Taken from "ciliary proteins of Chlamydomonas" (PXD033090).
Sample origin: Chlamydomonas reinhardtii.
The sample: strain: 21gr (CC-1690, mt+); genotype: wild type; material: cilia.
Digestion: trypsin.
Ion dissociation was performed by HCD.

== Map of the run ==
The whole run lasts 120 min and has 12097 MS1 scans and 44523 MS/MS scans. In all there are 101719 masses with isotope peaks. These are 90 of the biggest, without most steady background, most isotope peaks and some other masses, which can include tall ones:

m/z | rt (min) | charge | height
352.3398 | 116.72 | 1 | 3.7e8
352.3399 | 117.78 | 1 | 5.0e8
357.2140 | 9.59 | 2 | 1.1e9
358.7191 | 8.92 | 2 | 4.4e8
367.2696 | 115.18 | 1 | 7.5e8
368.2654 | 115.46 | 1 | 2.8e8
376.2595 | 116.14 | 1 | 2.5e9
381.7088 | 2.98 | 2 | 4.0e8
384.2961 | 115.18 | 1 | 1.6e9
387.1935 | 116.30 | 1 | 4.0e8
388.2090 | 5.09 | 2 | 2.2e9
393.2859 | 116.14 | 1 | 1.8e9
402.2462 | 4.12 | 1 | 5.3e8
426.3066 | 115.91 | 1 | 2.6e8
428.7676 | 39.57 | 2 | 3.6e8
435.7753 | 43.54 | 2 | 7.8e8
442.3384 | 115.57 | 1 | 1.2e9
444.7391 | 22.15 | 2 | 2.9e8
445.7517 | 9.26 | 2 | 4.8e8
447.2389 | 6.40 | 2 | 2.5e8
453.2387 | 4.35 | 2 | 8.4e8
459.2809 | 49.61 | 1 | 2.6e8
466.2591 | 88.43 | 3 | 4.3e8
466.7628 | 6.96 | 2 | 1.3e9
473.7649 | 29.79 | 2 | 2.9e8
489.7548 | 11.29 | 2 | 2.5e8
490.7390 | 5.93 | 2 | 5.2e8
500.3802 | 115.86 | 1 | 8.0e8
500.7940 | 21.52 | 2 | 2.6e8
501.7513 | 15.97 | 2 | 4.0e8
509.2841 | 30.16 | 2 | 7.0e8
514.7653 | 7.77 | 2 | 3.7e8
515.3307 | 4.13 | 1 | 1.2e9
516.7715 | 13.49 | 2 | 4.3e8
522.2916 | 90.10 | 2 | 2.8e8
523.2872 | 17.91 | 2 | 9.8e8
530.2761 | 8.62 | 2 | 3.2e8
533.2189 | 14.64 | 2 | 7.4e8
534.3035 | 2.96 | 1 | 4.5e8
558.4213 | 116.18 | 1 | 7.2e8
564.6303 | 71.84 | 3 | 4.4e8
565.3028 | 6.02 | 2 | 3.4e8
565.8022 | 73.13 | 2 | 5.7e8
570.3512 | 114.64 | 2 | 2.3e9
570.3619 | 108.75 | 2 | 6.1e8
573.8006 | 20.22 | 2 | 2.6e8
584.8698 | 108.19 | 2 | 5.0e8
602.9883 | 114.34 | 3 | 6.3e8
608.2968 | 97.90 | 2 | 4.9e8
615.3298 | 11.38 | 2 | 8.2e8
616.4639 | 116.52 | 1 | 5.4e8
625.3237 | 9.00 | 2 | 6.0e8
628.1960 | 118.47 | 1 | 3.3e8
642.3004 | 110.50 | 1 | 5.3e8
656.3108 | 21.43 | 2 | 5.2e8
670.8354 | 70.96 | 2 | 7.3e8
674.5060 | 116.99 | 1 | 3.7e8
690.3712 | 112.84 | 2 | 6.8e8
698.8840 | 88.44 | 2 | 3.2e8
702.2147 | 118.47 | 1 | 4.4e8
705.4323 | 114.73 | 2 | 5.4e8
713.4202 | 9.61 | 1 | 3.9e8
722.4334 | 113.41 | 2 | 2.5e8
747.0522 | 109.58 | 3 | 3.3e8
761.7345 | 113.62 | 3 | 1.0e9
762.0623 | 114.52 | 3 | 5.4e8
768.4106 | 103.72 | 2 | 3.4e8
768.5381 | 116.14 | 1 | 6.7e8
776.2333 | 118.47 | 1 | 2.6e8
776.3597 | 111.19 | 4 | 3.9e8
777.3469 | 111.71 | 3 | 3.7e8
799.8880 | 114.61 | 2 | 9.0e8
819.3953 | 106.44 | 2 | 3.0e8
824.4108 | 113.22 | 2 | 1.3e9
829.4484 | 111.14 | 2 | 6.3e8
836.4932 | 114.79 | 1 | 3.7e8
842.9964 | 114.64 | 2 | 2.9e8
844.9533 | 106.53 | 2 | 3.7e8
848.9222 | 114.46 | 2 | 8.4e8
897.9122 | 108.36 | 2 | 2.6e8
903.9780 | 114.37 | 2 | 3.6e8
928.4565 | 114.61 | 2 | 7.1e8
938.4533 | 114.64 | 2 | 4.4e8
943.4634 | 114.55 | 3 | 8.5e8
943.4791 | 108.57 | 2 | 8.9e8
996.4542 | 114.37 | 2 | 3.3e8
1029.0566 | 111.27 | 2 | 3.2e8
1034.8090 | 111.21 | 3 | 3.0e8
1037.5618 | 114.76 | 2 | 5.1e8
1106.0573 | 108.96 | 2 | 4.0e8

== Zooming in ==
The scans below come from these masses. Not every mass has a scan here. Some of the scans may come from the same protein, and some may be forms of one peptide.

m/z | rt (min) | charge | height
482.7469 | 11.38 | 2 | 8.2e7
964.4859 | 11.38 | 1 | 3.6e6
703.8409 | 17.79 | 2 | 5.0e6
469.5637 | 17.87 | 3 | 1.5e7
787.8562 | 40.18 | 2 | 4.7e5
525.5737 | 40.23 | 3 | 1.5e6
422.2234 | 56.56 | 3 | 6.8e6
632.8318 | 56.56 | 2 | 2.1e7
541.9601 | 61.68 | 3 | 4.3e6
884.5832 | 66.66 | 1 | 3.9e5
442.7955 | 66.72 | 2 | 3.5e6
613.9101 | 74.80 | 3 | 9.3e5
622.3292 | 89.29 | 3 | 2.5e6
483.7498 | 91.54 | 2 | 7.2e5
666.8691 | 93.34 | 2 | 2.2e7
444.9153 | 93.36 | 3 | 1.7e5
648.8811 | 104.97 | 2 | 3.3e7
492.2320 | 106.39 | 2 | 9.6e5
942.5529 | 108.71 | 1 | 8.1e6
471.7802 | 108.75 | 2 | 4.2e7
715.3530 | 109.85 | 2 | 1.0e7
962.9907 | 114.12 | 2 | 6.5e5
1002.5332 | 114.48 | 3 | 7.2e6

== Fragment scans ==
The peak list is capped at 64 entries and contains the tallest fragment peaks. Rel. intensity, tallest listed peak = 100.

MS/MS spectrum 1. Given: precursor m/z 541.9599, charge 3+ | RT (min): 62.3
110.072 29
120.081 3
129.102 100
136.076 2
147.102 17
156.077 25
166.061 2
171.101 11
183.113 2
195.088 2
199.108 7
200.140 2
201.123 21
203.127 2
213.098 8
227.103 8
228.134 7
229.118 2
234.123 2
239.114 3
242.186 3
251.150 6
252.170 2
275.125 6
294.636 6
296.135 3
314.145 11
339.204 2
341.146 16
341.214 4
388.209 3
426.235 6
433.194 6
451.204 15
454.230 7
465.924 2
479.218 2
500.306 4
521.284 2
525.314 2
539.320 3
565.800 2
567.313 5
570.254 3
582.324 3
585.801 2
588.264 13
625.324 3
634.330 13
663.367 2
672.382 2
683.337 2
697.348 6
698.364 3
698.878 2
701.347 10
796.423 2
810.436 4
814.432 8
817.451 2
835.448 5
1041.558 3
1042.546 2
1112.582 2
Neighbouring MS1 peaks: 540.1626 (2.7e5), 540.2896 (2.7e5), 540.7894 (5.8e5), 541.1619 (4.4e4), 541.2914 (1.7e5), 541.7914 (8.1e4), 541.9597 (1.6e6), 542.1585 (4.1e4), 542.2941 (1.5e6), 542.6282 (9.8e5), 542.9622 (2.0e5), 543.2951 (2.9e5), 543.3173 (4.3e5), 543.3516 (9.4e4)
Fragment matches: {"immonium H": 110.07, "y1": 156.08, "a2": 201.12, "int PEN": 341.15, "y4": 451.20, "y5": 588.26, "y11^2+": 634.33, "y3": 314.15, "y6": 701.35, "y7": 814.43, "y2": 213.10, "int PE": 227.10, "int PENI": 454.23, "int NI": 228.13, "int PE-CO": 199.11, "y4-H2O": 433.19, "y5^2+": 294.64, "b6": 697.35, "int HH": 275.13, "int LH": 251.15, "int PENIL": 567.31, "b7": 810.44, "int HT": 239.11, "y3-H2O": 296.14, "y9": 1041.56, "int LK": 242.19, "int LHH": 388.21, "y5-H2O": 570.25, "y11-H2O^2+": 625.32, "y6-H2O": 683.34, "y9^2+": 521.28, "int NI-CO": 200.14, "y12^3+": 465.92, "y2-H2O": 195.09, "b3-H2O": 339.20, "y7-H2O": 796.42, "y10^2+": 585.80, "b2": 229.12}
Best hit: DLKPENILLHHTGH 0.99
Protein: Phototropin (PHOT, Q8LPD9)

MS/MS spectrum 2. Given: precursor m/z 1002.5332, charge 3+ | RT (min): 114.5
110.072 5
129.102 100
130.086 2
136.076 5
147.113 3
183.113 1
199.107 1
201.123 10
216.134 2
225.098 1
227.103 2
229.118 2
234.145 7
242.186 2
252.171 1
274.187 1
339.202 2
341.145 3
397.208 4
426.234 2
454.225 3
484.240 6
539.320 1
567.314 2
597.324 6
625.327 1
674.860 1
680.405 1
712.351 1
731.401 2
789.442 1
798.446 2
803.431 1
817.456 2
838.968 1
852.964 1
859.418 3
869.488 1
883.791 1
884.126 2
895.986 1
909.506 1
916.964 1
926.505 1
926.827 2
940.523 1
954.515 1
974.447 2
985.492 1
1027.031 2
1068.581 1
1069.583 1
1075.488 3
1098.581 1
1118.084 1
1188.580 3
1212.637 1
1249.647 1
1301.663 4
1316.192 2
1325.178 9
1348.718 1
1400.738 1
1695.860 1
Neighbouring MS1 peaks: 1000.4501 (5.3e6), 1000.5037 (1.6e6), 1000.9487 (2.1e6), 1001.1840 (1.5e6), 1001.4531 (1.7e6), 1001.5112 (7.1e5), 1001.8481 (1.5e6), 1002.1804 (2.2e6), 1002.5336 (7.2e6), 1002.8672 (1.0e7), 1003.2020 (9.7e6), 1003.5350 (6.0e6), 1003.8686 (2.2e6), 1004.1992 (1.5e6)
Compared with scan 1, the neutral mass is about 1381.72 Da heavier. The peaks in common include scan 1's b2. Shifted by that mass, divided by the ion's charge: that scan's y3 to 1695.86 (y15 here), y5^2+ to 985.49 (y17^2+ here), y11^2+ to 1325.18 (y23^2+ here).
Fragment matches: {"y1-H2O": 129.10, "a2": 201.12, "y23^2+": 1325.18, "y2": 234.15, "y5": 597.32, "y4": 484.24, "immonium H": 110.07, "immonium Y": 136.08, "y3": 397.21, "y11": 1301.66, "y1": 147.11, "y7": 859.42, "int PEN": 341.15, "y9": 1075.49, "y10": 1188.58, "b3-H2O": 339.20, "y23^3+ isotope": 884.13, "int PENIL": 567.31, "y2-H2O": 216.13, "y23-H2O^2+": 1316.19, "y1-NH3": 130.09, "y8": 974.45, "b2": 229.12, "b15^2+": 852.96, "y17^2+": 985.49, "y6": 712.35, "y16^2+": 916.96, "y12": 1400.74, "b14^2+": 803.43, "y23^3+": 883.79, "y19^2+": 1098.58, "b16^2+": 909.51, "y3^2+": 199.11, "y15": 1695.86}
Best hit: DLKPENILLHHTGHVLLTDFDLSYSK 0.99
Protein: Phototropin (PHOT, Q8LPD9)

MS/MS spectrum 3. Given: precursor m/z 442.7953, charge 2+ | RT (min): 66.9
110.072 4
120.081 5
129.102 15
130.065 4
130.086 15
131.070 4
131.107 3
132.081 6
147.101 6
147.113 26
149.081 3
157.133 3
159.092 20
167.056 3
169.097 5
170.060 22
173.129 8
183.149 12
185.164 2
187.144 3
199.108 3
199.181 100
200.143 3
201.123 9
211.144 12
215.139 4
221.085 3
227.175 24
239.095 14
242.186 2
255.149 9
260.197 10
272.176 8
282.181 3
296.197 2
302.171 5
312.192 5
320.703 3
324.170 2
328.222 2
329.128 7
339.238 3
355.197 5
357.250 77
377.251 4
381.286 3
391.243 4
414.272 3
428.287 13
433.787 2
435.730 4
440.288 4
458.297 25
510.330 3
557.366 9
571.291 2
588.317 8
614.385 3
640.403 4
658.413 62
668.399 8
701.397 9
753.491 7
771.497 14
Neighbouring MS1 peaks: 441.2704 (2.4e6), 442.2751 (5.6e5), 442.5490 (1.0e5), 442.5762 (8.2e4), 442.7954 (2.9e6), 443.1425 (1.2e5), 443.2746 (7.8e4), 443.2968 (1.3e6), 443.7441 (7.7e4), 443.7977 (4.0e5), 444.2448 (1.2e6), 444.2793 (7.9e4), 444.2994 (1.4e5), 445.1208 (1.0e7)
Fragment matches: {"a2": 199.18, "y3": 357.25, "y6": 658.41, "y1": 147.11, "y4": 458.30, "b2": 227.18, "y1-H2O": 129.10, "y1-NH3": 130.09, "y7": 771.50, "int PI": 211.14, "int PI-CO": 183.15, "y2": 260.20, "int TV": 201.12, "y5": 557.37, "int TV-CO": 173.13, "y7-H2O": 753.49, "int TPI": 312.19, "int TVT": 302.17, "int LT": 215.14, "y4-H2O": 440.29, "y6-H2O": 640.40, "y7-H2O^2+": 377.25, "y3-H2O": 339.24, "int TP": 199.11, "int LT-CO": 187.14, "b5-H2O": 510.33, "y6-H2O^2+": 320.70, "b3": 328.22, "p-H2O^2+": 433.79, "y2-H2O": 242.19}
Best hit: LLTVTPIK 0.99
Protein: Phototropin (PHOT, Q8LPD9)

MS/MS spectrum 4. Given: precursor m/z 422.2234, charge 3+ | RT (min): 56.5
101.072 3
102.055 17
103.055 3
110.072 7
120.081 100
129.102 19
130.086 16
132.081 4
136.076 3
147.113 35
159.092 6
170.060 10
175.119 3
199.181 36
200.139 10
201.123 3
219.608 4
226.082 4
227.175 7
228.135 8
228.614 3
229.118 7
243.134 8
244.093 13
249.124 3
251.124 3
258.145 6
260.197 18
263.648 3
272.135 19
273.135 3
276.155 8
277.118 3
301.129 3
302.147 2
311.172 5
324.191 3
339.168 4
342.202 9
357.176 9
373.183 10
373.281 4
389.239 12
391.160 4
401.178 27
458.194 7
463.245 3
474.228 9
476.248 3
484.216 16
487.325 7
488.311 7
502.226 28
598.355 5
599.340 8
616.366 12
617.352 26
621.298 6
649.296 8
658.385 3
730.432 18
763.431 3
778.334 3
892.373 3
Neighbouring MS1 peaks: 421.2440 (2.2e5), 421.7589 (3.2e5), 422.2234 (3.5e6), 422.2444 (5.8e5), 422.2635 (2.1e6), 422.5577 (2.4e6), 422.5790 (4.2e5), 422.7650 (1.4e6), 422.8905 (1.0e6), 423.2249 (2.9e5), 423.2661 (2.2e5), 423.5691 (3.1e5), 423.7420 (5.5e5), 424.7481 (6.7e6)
Fragment matches: {"immonium F": 120.08, "int II-CO": 199.18, "y1": 147.11, "b4": 502.23, "b3": 401.18, "y1-H2O": 129.10, "b2": 272.14, "y2": 260.20, "immonium E": 102.06, "y1-NH3": 130.09, "b4-H2O": 484.22, "int EN": 244.09, "y5": 616.37, "a3": 373.18, "int NI-CO": 200.14, "a4": 474.23, "int ENI": 357.18, "b5": 649.30, "int NI": 228.14, "y5-NH3": 599.34, "int II": 227.18, "y4": 487.33, "a5": 621.30, "y5-H2O": 598.36, "int EN-H2O": 226.08, "int ENI-H2O": 339.17, "y3": 373.28, "int FEN": 391.16, "int FE": 277.12, "b7": 892.37, "y6": 763.43, "int TF": 249.12, "b6": 778.33}
Best hit: RDETFENIIK 0.99
Protein: Phototropin (PHOT, Q8LPD9)

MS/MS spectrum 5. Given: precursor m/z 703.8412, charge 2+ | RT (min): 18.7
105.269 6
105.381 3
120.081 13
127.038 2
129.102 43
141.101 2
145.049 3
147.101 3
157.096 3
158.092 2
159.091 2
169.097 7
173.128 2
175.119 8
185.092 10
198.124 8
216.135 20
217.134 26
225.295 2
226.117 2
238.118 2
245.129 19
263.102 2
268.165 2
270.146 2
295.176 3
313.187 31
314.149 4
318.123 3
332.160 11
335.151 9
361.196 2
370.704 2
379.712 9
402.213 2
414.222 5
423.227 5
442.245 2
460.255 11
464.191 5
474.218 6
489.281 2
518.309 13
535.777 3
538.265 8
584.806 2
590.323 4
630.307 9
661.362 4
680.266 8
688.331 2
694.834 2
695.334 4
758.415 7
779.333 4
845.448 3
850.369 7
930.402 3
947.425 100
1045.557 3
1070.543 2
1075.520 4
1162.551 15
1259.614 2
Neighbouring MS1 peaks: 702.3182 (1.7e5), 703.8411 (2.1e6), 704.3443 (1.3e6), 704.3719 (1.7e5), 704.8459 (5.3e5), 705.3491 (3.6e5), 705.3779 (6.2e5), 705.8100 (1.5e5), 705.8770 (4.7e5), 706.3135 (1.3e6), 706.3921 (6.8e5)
Fragment matches: {"y8": 947.43, "int PSK": 313.19, "a2": 217.13, "int SK": 216.14, "b2": 245.13, "y10": 1162.55, "immonium F": 120.08, "b4": 460.26, "b3": 332.16, "int PS": 185.09, "y2": 335.15, "y11^2+": 630.31, "y1": 175.12, "int SK-H2O": 198.12, "y9^2+": 538.27, "y5": 680.27, "y7": 850.37, "int PA": 169.10, "y8^2+": 474.22, "y3": 464.19, "y6": 779.33, "b3-H2O": 314.15, "y9": 1075.52, "p-H2O^2+ isotope": 695.33, "y2-NH3": 318.12, "int PS-CO": 157.10, "int PSK-H2O": 295.18, "y8-NH3": 930.40, "y1-NH3": 158.09, "p-H2O^2+": 694.83, "b4-H2O": 442.25, "int PA-CO": 141.10, "y11": 1259.61, "int PAV": 268.17}
Best hit: FPSKPAVSEEC(+57.02)R 0.99
Protein: Phototropin (PHOT, Q8LPD9)

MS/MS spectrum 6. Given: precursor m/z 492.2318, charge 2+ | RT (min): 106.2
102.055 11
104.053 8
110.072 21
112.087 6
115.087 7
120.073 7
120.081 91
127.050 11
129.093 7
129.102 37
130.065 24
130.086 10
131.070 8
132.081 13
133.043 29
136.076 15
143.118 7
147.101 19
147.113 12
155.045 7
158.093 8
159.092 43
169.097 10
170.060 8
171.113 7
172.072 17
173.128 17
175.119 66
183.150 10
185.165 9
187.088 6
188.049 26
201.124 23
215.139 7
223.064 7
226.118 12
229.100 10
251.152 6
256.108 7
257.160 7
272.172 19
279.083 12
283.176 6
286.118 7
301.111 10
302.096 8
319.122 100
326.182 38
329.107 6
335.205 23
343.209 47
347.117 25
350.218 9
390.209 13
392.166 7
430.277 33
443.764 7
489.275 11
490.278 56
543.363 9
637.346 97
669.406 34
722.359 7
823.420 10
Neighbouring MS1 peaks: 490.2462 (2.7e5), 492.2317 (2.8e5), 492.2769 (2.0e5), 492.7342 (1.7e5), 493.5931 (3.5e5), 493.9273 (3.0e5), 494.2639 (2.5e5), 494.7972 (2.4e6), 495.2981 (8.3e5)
Fragment matches: {"a2": 319.12, "y5": 637.35, "immonium F": 120.08, "y1": 175.12, "y4": 490.28, "y3": 343.21, "immonium W": 159.09, "y3-NH3": 326.18, "a1": 133.04, "b2": 347.12, "int PA": 169.10, "y6": 823.42, "y1-NH3": 158.09, "immonium R-NH3": 112.09, "b2-H2O": 329.11}
Best hit: C(+57.02)WFFPAR 0.90
Protein: Uncharacterized protein (CHLRE_13g576850v5, A0A2K3D025)

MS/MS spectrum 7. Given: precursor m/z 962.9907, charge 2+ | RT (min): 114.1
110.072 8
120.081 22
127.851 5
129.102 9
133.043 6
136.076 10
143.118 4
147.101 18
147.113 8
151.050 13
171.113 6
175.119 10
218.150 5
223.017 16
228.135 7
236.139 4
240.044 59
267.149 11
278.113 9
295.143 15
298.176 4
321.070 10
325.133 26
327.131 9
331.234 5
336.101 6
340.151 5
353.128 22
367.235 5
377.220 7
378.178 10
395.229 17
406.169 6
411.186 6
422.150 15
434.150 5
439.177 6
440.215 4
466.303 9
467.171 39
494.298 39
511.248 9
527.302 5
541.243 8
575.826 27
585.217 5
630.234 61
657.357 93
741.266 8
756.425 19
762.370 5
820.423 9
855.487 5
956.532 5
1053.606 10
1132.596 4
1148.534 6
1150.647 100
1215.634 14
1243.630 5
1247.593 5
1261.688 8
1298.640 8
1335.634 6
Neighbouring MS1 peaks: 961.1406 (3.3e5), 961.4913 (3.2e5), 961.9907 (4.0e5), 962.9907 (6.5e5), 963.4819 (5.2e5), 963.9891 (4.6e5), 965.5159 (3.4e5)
Fragment matches: {"immonium F": 120.08, "b2": 295.14, "a2": 267.15, "y1-H2O": 129.10, "y1": 147.11, "y11": 1148.53, "y12": 1247.59, "y7": 762.37}
Best hit: FFVGVQVDVTAQSTSPDK 0.90
Protein: Phototropin (PHOT, Q8LPD9)

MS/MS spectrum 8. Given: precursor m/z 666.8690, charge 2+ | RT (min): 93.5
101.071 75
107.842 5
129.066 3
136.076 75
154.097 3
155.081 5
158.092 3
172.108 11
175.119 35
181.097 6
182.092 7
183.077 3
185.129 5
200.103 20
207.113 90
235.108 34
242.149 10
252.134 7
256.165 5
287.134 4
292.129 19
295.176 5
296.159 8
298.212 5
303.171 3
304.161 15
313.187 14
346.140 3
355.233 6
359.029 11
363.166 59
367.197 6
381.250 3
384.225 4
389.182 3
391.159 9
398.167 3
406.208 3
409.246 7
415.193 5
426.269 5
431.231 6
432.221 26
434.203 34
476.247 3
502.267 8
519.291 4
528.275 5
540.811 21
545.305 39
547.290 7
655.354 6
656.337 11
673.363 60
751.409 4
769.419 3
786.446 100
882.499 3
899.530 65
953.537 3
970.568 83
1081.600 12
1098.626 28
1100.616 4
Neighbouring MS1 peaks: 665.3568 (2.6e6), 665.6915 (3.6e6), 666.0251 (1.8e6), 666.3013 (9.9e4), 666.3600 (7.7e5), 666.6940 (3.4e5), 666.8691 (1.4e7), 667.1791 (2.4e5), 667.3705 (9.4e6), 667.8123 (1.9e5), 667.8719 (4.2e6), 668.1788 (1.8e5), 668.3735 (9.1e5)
Fragment matches: {"y6": 786.45, "a2": 207.11, "y8": 970.57, "immonium Q": 101.07, "immonium Y": 136.08, "y7": 899.53, "y5": 673.36, "b3": 363.17, "y4": 545.31, "y1": 175.12, "b2": 235.11, "b4": 434.20, "y9": 1098.63, "y3": 432.22, "y9-H2O^2+": 540.81, "int QA": 200.10, "int YQ": 292.13, "y2": 304.16, "int QAL": 313.19, "y9-NH3": 1081.60, "y5-NH3": 656.34, "int QA-CO": 172.11, "int LQ": 242.15, "b5": 547.29, "y5-H2O": 655.35, "int LLQ": 355.23, "y3-NH3": 415.19, "y4-NH3": 528.28, "int AL": 185.13, "int ALL": 298.21, "int QALL": 426.27, "y2-NH3": 287.13, "a5": 519.29, "y7-NH3": 882.50, "y1-NH3": 158.09, "a4": 406.21, "y6-NH3": 769.42, "y8-NH3": 953.54, "int YQAL": 476.25, "b3-NH3": 346.14}
Best hit: AYQALLQLQER 0.99
Protein: Phototropin (PHOT, Q8LPD9)

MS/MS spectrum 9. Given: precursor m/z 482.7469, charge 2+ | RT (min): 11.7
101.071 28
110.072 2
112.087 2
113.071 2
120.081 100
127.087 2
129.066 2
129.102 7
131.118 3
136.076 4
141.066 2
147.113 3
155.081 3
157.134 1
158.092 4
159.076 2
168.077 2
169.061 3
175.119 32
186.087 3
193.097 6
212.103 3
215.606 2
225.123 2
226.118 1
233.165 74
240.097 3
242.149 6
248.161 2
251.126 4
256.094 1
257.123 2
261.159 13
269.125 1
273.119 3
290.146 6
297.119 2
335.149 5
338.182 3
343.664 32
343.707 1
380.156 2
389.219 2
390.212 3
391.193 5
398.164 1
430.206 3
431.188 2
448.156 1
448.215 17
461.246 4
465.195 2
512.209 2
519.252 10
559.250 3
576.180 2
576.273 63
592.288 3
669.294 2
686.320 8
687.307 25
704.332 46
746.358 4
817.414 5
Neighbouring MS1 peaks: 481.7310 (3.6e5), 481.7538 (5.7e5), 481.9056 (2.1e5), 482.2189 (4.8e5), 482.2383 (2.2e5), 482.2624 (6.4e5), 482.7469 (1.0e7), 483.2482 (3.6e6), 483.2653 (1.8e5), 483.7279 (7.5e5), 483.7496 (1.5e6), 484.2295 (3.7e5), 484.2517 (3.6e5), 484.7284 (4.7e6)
Fragment matches: {"immonium F": 120.08, "a2": 233.17, "y6": 576.27, "y7": 704.33, "y1": 175.12, "y7-H2O^2+": 343.66, "immonium Q": 101.07, "y7-NH3": 687.31, "y4": 448.22, "b2": 261.16, "y5": 519.25, "y7-H2O": 686.32, "int LQ": 242.15, "y2": 290.15, "y8": 817.41, "y3": 391.19, "y1-NH3": 158.09, "y5-H2O^2+": 251.13, "int QG": 186.09, "y2-NH3": 273.12, "y6-NH3": 559.25, "y4-H2O": 430.21, "y4-H2O^2+": 215.61, "int GT-H2O": 141.07, "y4-NH3": 431.19, "int QGA": 257.12, "immonium R-NH3": 112.09, "int GA": 129.07, "b3": 389.22, "int GT": 159.08}
Best hit: FLQGAGTDR 0.99
Protein: Phototropin (PHOT, Q8LPD9)

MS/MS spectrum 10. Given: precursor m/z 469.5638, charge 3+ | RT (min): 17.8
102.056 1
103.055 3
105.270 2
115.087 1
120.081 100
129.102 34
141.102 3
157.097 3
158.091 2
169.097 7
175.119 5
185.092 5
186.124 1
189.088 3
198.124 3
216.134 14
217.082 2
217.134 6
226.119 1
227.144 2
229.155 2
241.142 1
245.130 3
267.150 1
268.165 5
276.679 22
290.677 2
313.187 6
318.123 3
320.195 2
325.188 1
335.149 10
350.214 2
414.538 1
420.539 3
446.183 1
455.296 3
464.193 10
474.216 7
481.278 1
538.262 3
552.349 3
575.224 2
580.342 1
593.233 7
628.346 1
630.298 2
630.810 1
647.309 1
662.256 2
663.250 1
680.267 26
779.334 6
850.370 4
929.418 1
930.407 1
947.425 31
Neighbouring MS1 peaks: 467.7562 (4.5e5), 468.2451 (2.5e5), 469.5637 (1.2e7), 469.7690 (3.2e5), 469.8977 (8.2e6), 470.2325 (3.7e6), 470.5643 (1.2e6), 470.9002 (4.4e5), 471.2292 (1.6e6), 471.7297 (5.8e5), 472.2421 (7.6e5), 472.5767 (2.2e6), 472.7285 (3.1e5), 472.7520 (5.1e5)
The same neutral mass as scan 5, at another charge. Shared peaks include that scan's y2, y3, y5, y6, y7, y8, y8^2+ and y9^2+.
Fragment matches: {"immonium F": 120.08, "y8": 947.43, "y5": 680.27, "int SK": 216.13, "y2": 335.15, "y3": 464.19, "y8^2+": 474.22, "y4": 593.23, "int PA": 169.10, "a2": 217.13, "int PSK": 313.19, "y6": 779.33, "int PS": 185.09, "y1": 175.12, "int PAV": 268.17, "y7": 850.37, "int PS-CO": 157.10, "y2-NH3": 318.12, "int SK-H2O": 198.12, "y11^3+": 420.54, "int PA-CO": 141.10, "y9^2+": 538.26, "int SE-CO": 189.09, "b2": 245.13, "int SE": 217.08, "y4-H2O": 575.22, "y1-NH3": 158.09, "y5-H2O": 662.26, "int PSKPA": 481.28, "y8-NH3": 930.41, "y8-H2O": 929.42, "int PSKPAV": 580.34, "b6": 628.35, "y3-H2O": 446.18, "immonium E": 102.06}
Best hit: FPSKPAVSEEC(+57.02)R 0.99
Protein: Phototropin (PHOT, Q8LPD9)

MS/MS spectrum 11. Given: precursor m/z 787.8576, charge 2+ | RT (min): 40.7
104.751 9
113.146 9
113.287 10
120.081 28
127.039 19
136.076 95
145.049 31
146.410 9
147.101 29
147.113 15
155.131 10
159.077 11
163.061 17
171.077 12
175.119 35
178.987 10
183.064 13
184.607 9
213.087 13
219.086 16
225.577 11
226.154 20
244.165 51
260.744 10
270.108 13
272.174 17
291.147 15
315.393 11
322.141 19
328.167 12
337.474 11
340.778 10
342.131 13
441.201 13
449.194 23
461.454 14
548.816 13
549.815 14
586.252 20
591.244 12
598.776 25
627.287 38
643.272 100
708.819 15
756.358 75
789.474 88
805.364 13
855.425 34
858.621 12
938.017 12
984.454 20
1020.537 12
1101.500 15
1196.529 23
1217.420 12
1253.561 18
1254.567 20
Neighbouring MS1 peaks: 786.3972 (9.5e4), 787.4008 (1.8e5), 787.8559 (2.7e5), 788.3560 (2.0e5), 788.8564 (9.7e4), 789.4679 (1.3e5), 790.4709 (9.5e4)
Fragment matches: {"y5": 643.27, "immonium Y": 136.08, "y6": 756.36, "y11^2+": 627.29, "y1": 175.12, "y7": 855.43, "y10^2+": 598.78, "y3": 449.19, "y10": 1196.53, "y4": 586.25, "y11 isotope": 1254.57, "y8": 984.45, "b3": 322.14, "y11": 1253.56, "y12^2+": 708.82, "int GPD": 270.11, "int PD": 213.09, "int PDEV": 441.20, "int PDE": 342.13, "b6": 591.24, "b2": 159.08}
Best hit: TGYGPDEVLGHNC(+57.02)R 0.99
Protein: Phototropin (PHOT, Q8LPD9)

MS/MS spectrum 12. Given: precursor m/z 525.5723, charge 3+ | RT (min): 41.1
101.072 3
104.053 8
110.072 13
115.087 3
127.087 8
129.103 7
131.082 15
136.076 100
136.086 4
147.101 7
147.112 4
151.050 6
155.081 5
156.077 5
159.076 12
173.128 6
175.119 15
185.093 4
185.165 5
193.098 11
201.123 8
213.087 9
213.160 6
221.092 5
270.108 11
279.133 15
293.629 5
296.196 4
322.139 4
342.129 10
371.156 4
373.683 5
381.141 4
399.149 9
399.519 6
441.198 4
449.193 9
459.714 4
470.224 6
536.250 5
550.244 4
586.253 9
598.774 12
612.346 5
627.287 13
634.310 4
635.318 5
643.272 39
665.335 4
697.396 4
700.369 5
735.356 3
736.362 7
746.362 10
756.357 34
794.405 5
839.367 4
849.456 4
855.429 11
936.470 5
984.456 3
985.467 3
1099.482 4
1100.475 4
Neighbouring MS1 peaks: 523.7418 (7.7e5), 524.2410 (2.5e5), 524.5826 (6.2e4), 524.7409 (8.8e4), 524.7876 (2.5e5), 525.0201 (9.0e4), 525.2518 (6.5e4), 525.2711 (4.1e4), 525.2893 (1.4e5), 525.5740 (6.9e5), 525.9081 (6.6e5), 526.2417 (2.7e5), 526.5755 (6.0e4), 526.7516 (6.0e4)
The same neutral mass as scan 11, in a different charge state and at about the same time. Recurring here: that scan's y3, y4, y5, y6, y7, y8, y10^2+ and y11^2+.
Fragment matches: {"immonium Y": 136.08, "y5": 643.27, "y6": 756.36, "a2": 131.08, "y1": 175.12, "y11^2+": 627.29, "immonium H": 110.07, "b2": 159.08, "y10^2+": 598.77, "y7": 855.43, "int GY-CO": 193.10, "int GPD": 270.11, "int PDE": 342.13, "y4": 586.25, "int GPDE": 399.15, "y3": 449.19, "int PD": 213.09, "int GP-CO": 127.09, "int VL": 213.16, "y4^2+": 293.63, "int VL-CO": 185.17, "int GP": 155.08, "int GY": 221.09, "b3": 322.14, "int PDEV": 441.20, "y9^2+": 550.24, "y9": 1099.48, "int PD-CO": 185.09, "y8 isotope": 985.47, "y8": 984.46}
Best hit: TGYGPDEVLGHNC(+57.02)R 0.99
Protein: Phototropin (PHOT, Q8LPD9)

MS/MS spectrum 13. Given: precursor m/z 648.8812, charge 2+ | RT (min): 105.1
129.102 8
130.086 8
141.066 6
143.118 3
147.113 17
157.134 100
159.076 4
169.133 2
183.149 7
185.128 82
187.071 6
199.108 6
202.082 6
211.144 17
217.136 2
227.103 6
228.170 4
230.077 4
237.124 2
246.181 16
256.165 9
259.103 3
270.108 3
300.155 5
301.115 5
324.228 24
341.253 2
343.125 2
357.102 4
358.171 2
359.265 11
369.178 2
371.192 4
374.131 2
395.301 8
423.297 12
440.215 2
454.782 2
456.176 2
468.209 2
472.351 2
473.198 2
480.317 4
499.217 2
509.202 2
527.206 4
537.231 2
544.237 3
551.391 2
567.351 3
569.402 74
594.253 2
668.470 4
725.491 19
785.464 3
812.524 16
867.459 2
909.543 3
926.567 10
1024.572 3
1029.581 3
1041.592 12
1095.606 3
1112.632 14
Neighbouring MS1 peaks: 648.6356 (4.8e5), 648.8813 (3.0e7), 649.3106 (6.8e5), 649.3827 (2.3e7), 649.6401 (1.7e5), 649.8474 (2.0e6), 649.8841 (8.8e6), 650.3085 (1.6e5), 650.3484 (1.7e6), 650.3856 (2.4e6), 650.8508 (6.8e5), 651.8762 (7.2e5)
Fragment matches: {"a2": 157.13, "b2": 185.13, "y5": 569.40, "int PLL": 324.23, "y7": 725.49, "y1": 147.11, "int PL": 211.14, "y2": 246.18, "y8": 812.52, "y11": 1112.63, "int VPLL": 423.30, "y10": 1041.59, "y3": 359.27, "y9": 926.57, "b3": 256.17, "y1-NH3": 130.09, "y1-H2O": 129.10, "int PL-CO": 183.15, "int NS": 202.08, "int AD": 187.07, "int ADN": 301.12, "int LAD": 300.16, "y6": 668.47, "int AD-CO": 159.08, "b4": 371.19, "int DN": 230.08, "a3": 228.17, "y11-NH3": 1095.61, "y10-NH3": 1024.57, "int NSG": 259.10, "y9-NH3": 909.54, "y9-H2O^2+": 454.78, "int NSGV": 358.17, "y4": 472.35, "b5-NH3": 468.21, "int DNSG": 374.13, "y3-H2O": 341.25}
Best hit: ALADNSGVPLLVK 0.99
Protein: Phototropin (PHOT, Q8LPD9)

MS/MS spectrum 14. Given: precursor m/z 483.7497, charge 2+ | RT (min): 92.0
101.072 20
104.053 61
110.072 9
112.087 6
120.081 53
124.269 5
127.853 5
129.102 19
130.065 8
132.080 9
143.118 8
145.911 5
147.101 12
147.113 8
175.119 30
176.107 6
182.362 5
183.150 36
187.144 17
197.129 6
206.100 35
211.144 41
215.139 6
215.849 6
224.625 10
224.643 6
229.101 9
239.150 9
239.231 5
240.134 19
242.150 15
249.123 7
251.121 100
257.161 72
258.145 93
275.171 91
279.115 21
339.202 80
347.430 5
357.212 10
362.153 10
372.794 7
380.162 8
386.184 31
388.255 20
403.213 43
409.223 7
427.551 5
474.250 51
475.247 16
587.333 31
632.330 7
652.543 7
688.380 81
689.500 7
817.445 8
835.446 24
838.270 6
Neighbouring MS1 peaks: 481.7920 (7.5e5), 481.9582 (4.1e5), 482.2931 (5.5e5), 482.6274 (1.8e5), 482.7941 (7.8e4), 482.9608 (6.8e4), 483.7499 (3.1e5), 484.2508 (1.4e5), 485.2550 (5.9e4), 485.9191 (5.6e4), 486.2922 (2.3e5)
Fragment matches: {"a2": 251.12, "y6": 688.38, "immonium M": 104.05, "immonium F": 120.08, "y4": 474.25, "y3": 403.21, "y3-NH3": 386.18, "y5": 587.33, "y1": 175.12, "y7": 835.45, "b2": 279.12, "int TL-CO": 187.14, "b3-H2O": 362.15, "int PM": 229.10, "b3": 380.16, "y7-H2O": 817.45, "int FT": 249.12, "y7-H2O^2+": 409.22, "int TL-H2O": 197.13, "immonium R-NH3": 112.09, "int TL": 215.14}
Best hit: MFTLAPMR 0.99
Protein: Phototropin (PHOT, Q8LPD9)

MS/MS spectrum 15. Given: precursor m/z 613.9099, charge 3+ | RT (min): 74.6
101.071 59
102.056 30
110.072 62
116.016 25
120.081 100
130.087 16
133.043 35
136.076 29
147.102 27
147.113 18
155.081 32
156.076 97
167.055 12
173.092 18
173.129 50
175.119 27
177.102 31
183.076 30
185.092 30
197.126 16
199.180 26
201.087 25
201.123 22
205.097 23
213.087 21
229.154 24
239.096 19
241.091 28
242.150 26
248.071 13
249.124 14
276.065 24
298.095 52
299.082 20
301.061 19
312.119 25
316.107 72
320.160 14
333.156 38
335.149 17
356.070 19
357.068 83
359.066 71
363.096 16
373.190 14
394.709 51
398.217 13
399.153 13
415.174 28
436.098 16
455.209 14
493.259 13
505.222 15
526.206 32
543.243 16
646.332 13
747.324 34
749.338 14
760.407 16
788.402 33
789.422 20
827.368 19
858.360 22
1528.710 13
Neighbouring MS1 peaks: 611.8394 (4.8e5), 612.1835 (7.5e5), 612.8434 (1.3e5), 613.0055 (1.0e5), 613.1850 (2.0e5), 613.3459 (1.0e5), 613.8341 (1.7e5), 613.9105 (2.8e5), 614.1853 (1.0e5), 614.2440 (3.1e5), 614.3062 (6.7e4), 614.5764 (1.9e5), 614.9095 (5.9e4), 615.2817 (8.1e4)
Fragment matches: nothing assigned
Best hit: unknown

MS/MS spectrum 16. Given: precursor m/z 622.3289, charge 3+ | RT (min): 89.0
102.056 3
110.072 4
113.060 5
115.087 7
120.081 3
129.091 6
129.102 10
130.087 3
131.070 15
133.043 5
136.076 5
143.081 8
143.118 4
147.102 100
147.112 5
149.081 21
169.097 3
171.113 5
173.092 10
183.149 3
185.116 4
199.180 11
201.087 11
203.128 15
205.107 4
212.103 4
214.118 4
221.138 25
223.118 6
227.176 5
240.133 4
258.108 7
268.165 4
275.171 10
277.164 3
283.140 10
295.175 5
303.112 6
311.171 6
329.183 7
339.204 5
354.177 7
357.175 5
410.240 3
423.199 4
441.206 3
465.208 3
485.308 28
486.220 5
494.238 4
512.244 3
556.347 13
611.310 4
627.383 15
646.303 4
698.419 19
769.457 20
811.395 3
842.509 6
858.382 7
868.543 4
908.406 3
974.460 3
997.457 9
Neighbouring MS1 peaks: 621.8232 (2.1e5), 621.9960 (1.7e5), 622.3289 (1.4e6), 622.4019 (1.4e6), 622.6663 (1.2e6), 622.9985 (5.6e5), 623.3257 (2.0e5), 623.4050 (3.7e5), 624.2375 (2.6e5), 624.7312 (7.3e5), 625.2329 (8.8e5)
Fragment matches: {"y5": 485.31, "y9": 769.46, "y8": 698.42, "y7": 627.38, "y6": 556.35, "b2": 201.09, "int PGQ": 283.14, "y3": 275.17, "a2": 173.09, "y1-H2O": 129.10, "b11": 997.46, "b3": 258.11, "a4": 329.18, "int PGQA": 354.18, "int AAAP": 311.17, "int APLG": 339.20, "b5": 486.22, "b4": 357.18, "y1": 147.11, "int AAA": 214.12, "int AAP": 240.13, "int PLG": 268.17, "int PGQASA": 512.24, "b10-H2O": 908.41, "int PGQAS": 441.21, "immonium E": 102.06, "y1-NH3": 130.09}
Best hit: AEGVEPGQASAVAAAAPLGAK 0.99
Protein: Phototropin (PHOT, Q8LPD9)

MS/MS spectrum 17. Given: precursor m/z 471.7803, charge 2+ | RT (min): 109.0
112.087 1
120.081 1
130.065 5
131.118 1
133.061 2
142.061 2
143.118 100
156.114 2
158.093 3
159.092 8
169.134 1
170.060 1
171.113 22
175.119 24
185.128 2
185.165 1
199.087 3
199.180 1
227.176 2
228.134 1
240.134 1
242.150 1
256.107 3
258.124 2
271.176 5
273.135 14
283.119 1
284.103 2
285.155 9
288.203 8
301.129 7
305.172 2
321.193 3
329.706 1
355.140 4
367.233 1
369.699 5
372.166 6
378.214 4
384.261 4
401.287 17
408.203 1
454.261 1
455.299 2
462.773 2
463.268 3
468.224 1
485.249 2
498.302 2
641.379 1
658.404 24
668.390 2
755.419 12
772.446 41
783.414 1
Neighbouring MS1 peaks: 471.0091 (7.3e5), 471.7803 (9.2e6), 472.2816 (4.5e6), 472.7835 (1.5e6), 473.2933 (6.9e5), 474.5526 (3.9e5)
Fragment matches: {"a2": 143.12, "y6": 772.45, "y1": 175.12, "y5": 658.40, "b2": 171.11, "y3": 401.29, "int NW-CO": 273.14, "y6-NH3": 755.42, "b3": 285.16, "immonium W": 159.09, "y2": 288.20, "int NW": 301.13, "int NWA": 372.17, "y2-NH3": 271.18, "y6-NH3^2+": 378.21, "y3-NH3": 384.26, "y5-NH3^2+": 321.19, "y1-NH3": 158.09, "p-NH3^2+": 463.27, "int WA": 258.12, "int INWA": 485.25, "int LL": 227.18, "int AL": 185.13, "p-H2O^2+": 462.77, "y4-NH3": 455.30, "int LL-CO": 199.18, "int IN": 228.13, "y5-NH3": 641.38, "immonium R-NH3": 112.09, "y5^2+": 329.71}
Best hit: GINWALLR 0.98
Protein: Phototropin (PHOT, Q8LPD9)

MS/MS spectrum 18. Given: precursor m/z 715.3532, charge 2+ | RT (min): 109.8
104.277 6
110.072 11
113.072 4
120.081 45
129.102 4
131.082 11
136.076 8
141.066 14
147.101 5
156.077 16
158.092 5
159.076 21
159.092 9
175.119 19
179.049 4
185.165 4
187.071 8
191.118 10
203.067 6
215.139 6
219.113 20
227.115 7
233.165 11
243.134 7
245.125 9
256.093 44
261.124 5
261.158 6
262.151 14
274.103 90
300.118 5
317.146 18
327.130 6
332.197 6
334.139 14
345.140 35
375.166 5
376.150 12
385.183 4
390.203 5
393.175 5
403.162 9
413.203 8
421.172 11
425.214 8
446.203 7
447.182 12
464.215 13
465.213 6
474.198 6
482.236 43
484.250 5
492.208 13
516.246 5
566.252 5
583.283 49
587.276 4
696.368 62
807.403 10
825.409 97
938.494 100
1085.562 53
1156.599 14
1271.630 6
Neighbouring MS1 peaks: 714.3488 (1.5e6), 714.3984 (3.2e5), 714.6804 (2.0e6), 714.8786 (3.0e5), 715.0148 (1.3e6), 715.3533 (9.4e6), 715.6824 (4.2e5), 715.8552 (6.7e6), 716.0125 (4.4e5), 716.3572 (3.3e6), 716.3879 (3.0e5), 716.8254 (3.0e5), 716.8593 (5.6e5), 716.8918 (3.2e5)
Fragment matches: {"y8": 938.49, "y7": 825.41, "b3": 274.10, "y6": 696.37, "y9": 1085.56, "y5": 583.28, "immonium F": 120.08, "b3-H2O": 256.09, "y4": 482.24, "b4": 345.14, "b2": 159.08, "int AF": 219.11, "y1": 175.12, "a4": 317.15, "int DAF": 334.14, "y10": 1156.60, "b2-H2O": 141.07, "y2": 262.15, "a5": 464.22, "b5": 492.21, "int FL-CO": 233.17, "a2": 131.08, "int SDAF": 421.17, "y7-H2O": 807.40, "int AF-CO": 191.12, "y2-NH3": 245.13, "immonium Y": 136.08, "y3": 425.21, "int DA": 187.07, "int LE": 243.13, "int FL": 261.16, "b4-H2O": 327.13, "b5-H2O": 474.20, "int AFL": 332.20, "y11": 1271.63, "y4-NH3": 465.21, "int LT": 215.14, "int SD": 203.07, "y5-NH3": 566.25, "int FLE": 390.20, "y1-NH3": 158.09}
Best hit: ASDAFLELTGYSR 0.99
Protein: Phototropin (PHOT, Q8LPD9)

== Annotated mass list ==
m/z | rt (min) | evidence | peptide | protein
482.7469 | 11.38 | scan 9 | FLQGAGTDR | PHOT
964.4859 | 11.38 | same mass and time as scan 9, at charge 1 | FLQGAGTDR | PHOT
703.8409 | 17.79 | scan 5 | FPSKPAVSEEC(+57.02)R | PHOT
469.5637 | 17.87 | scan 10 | FPSKPAVSEEC(+57.02)R | PHOT
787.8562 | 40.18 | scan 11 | TGYGPDEVLGHNC(+57.02)R | PHOT
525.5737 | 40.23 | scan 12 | TGYGPDEVLGHNC(+57.02)R | PHOT
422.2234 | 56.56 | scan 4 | RDETFENIIK | PHOT
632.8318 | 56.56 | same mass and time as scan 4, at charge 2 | RDETFENIIK | PHOT
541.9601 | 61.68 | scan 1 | DLKPENILLHHTGH | PHOT
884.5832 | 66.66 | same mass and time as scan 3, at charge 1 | LLTVTPIK | PHOT
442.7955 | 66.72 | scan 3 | LLTVTPIK | PHOT
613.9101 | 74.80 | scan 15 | not assigned | -
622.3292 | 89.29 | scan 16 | AEGVEPGQASAVAAAAPLGAK | PHOT
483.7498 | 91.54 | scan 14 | MFTLAPMR | PHOT
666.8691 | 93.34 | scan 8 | AYQALLQLQER | PHOT
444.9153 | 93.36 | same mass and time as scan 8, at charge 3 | AYQALLQLQER | PHOT
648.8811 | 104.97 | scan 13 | ALADNSGVPLLVK | PHOT
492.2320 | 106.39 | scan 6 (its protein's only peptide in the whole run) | C(+57.02)WFFPAR | Uncharacterized protein (A0A2K3D025) (rests on one peptide)
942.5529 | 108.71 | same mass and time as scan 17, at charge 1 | GINWALLR | PHOT
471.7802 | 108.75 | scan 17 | GINWALLR | PHOT
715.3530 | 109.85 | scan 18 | ASDAFLELTGYSR | PHOT
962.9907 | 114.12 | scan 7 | FFVGVQVDVTAQSTSPDK | PHOT
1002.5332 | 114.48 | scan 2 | DLKPENILLHHTGHVLLTDFDLSYSK | PHOT

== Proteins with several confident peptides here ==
- Scans 1, 2, 3, 4, 5, 7, 8, 9, 10, 11, 12, 13, 14, 16, 17 and 18: 14 peptides of Phototropin (PHOT, Q8LPD9). These scans cover residues 45-58, 100-107, 131-143, 167-187, 230-242, 252-260, 293-300, 308-325, 385-395, 529-554, 657-666, 671-682 and 714-721 of its 749 residues.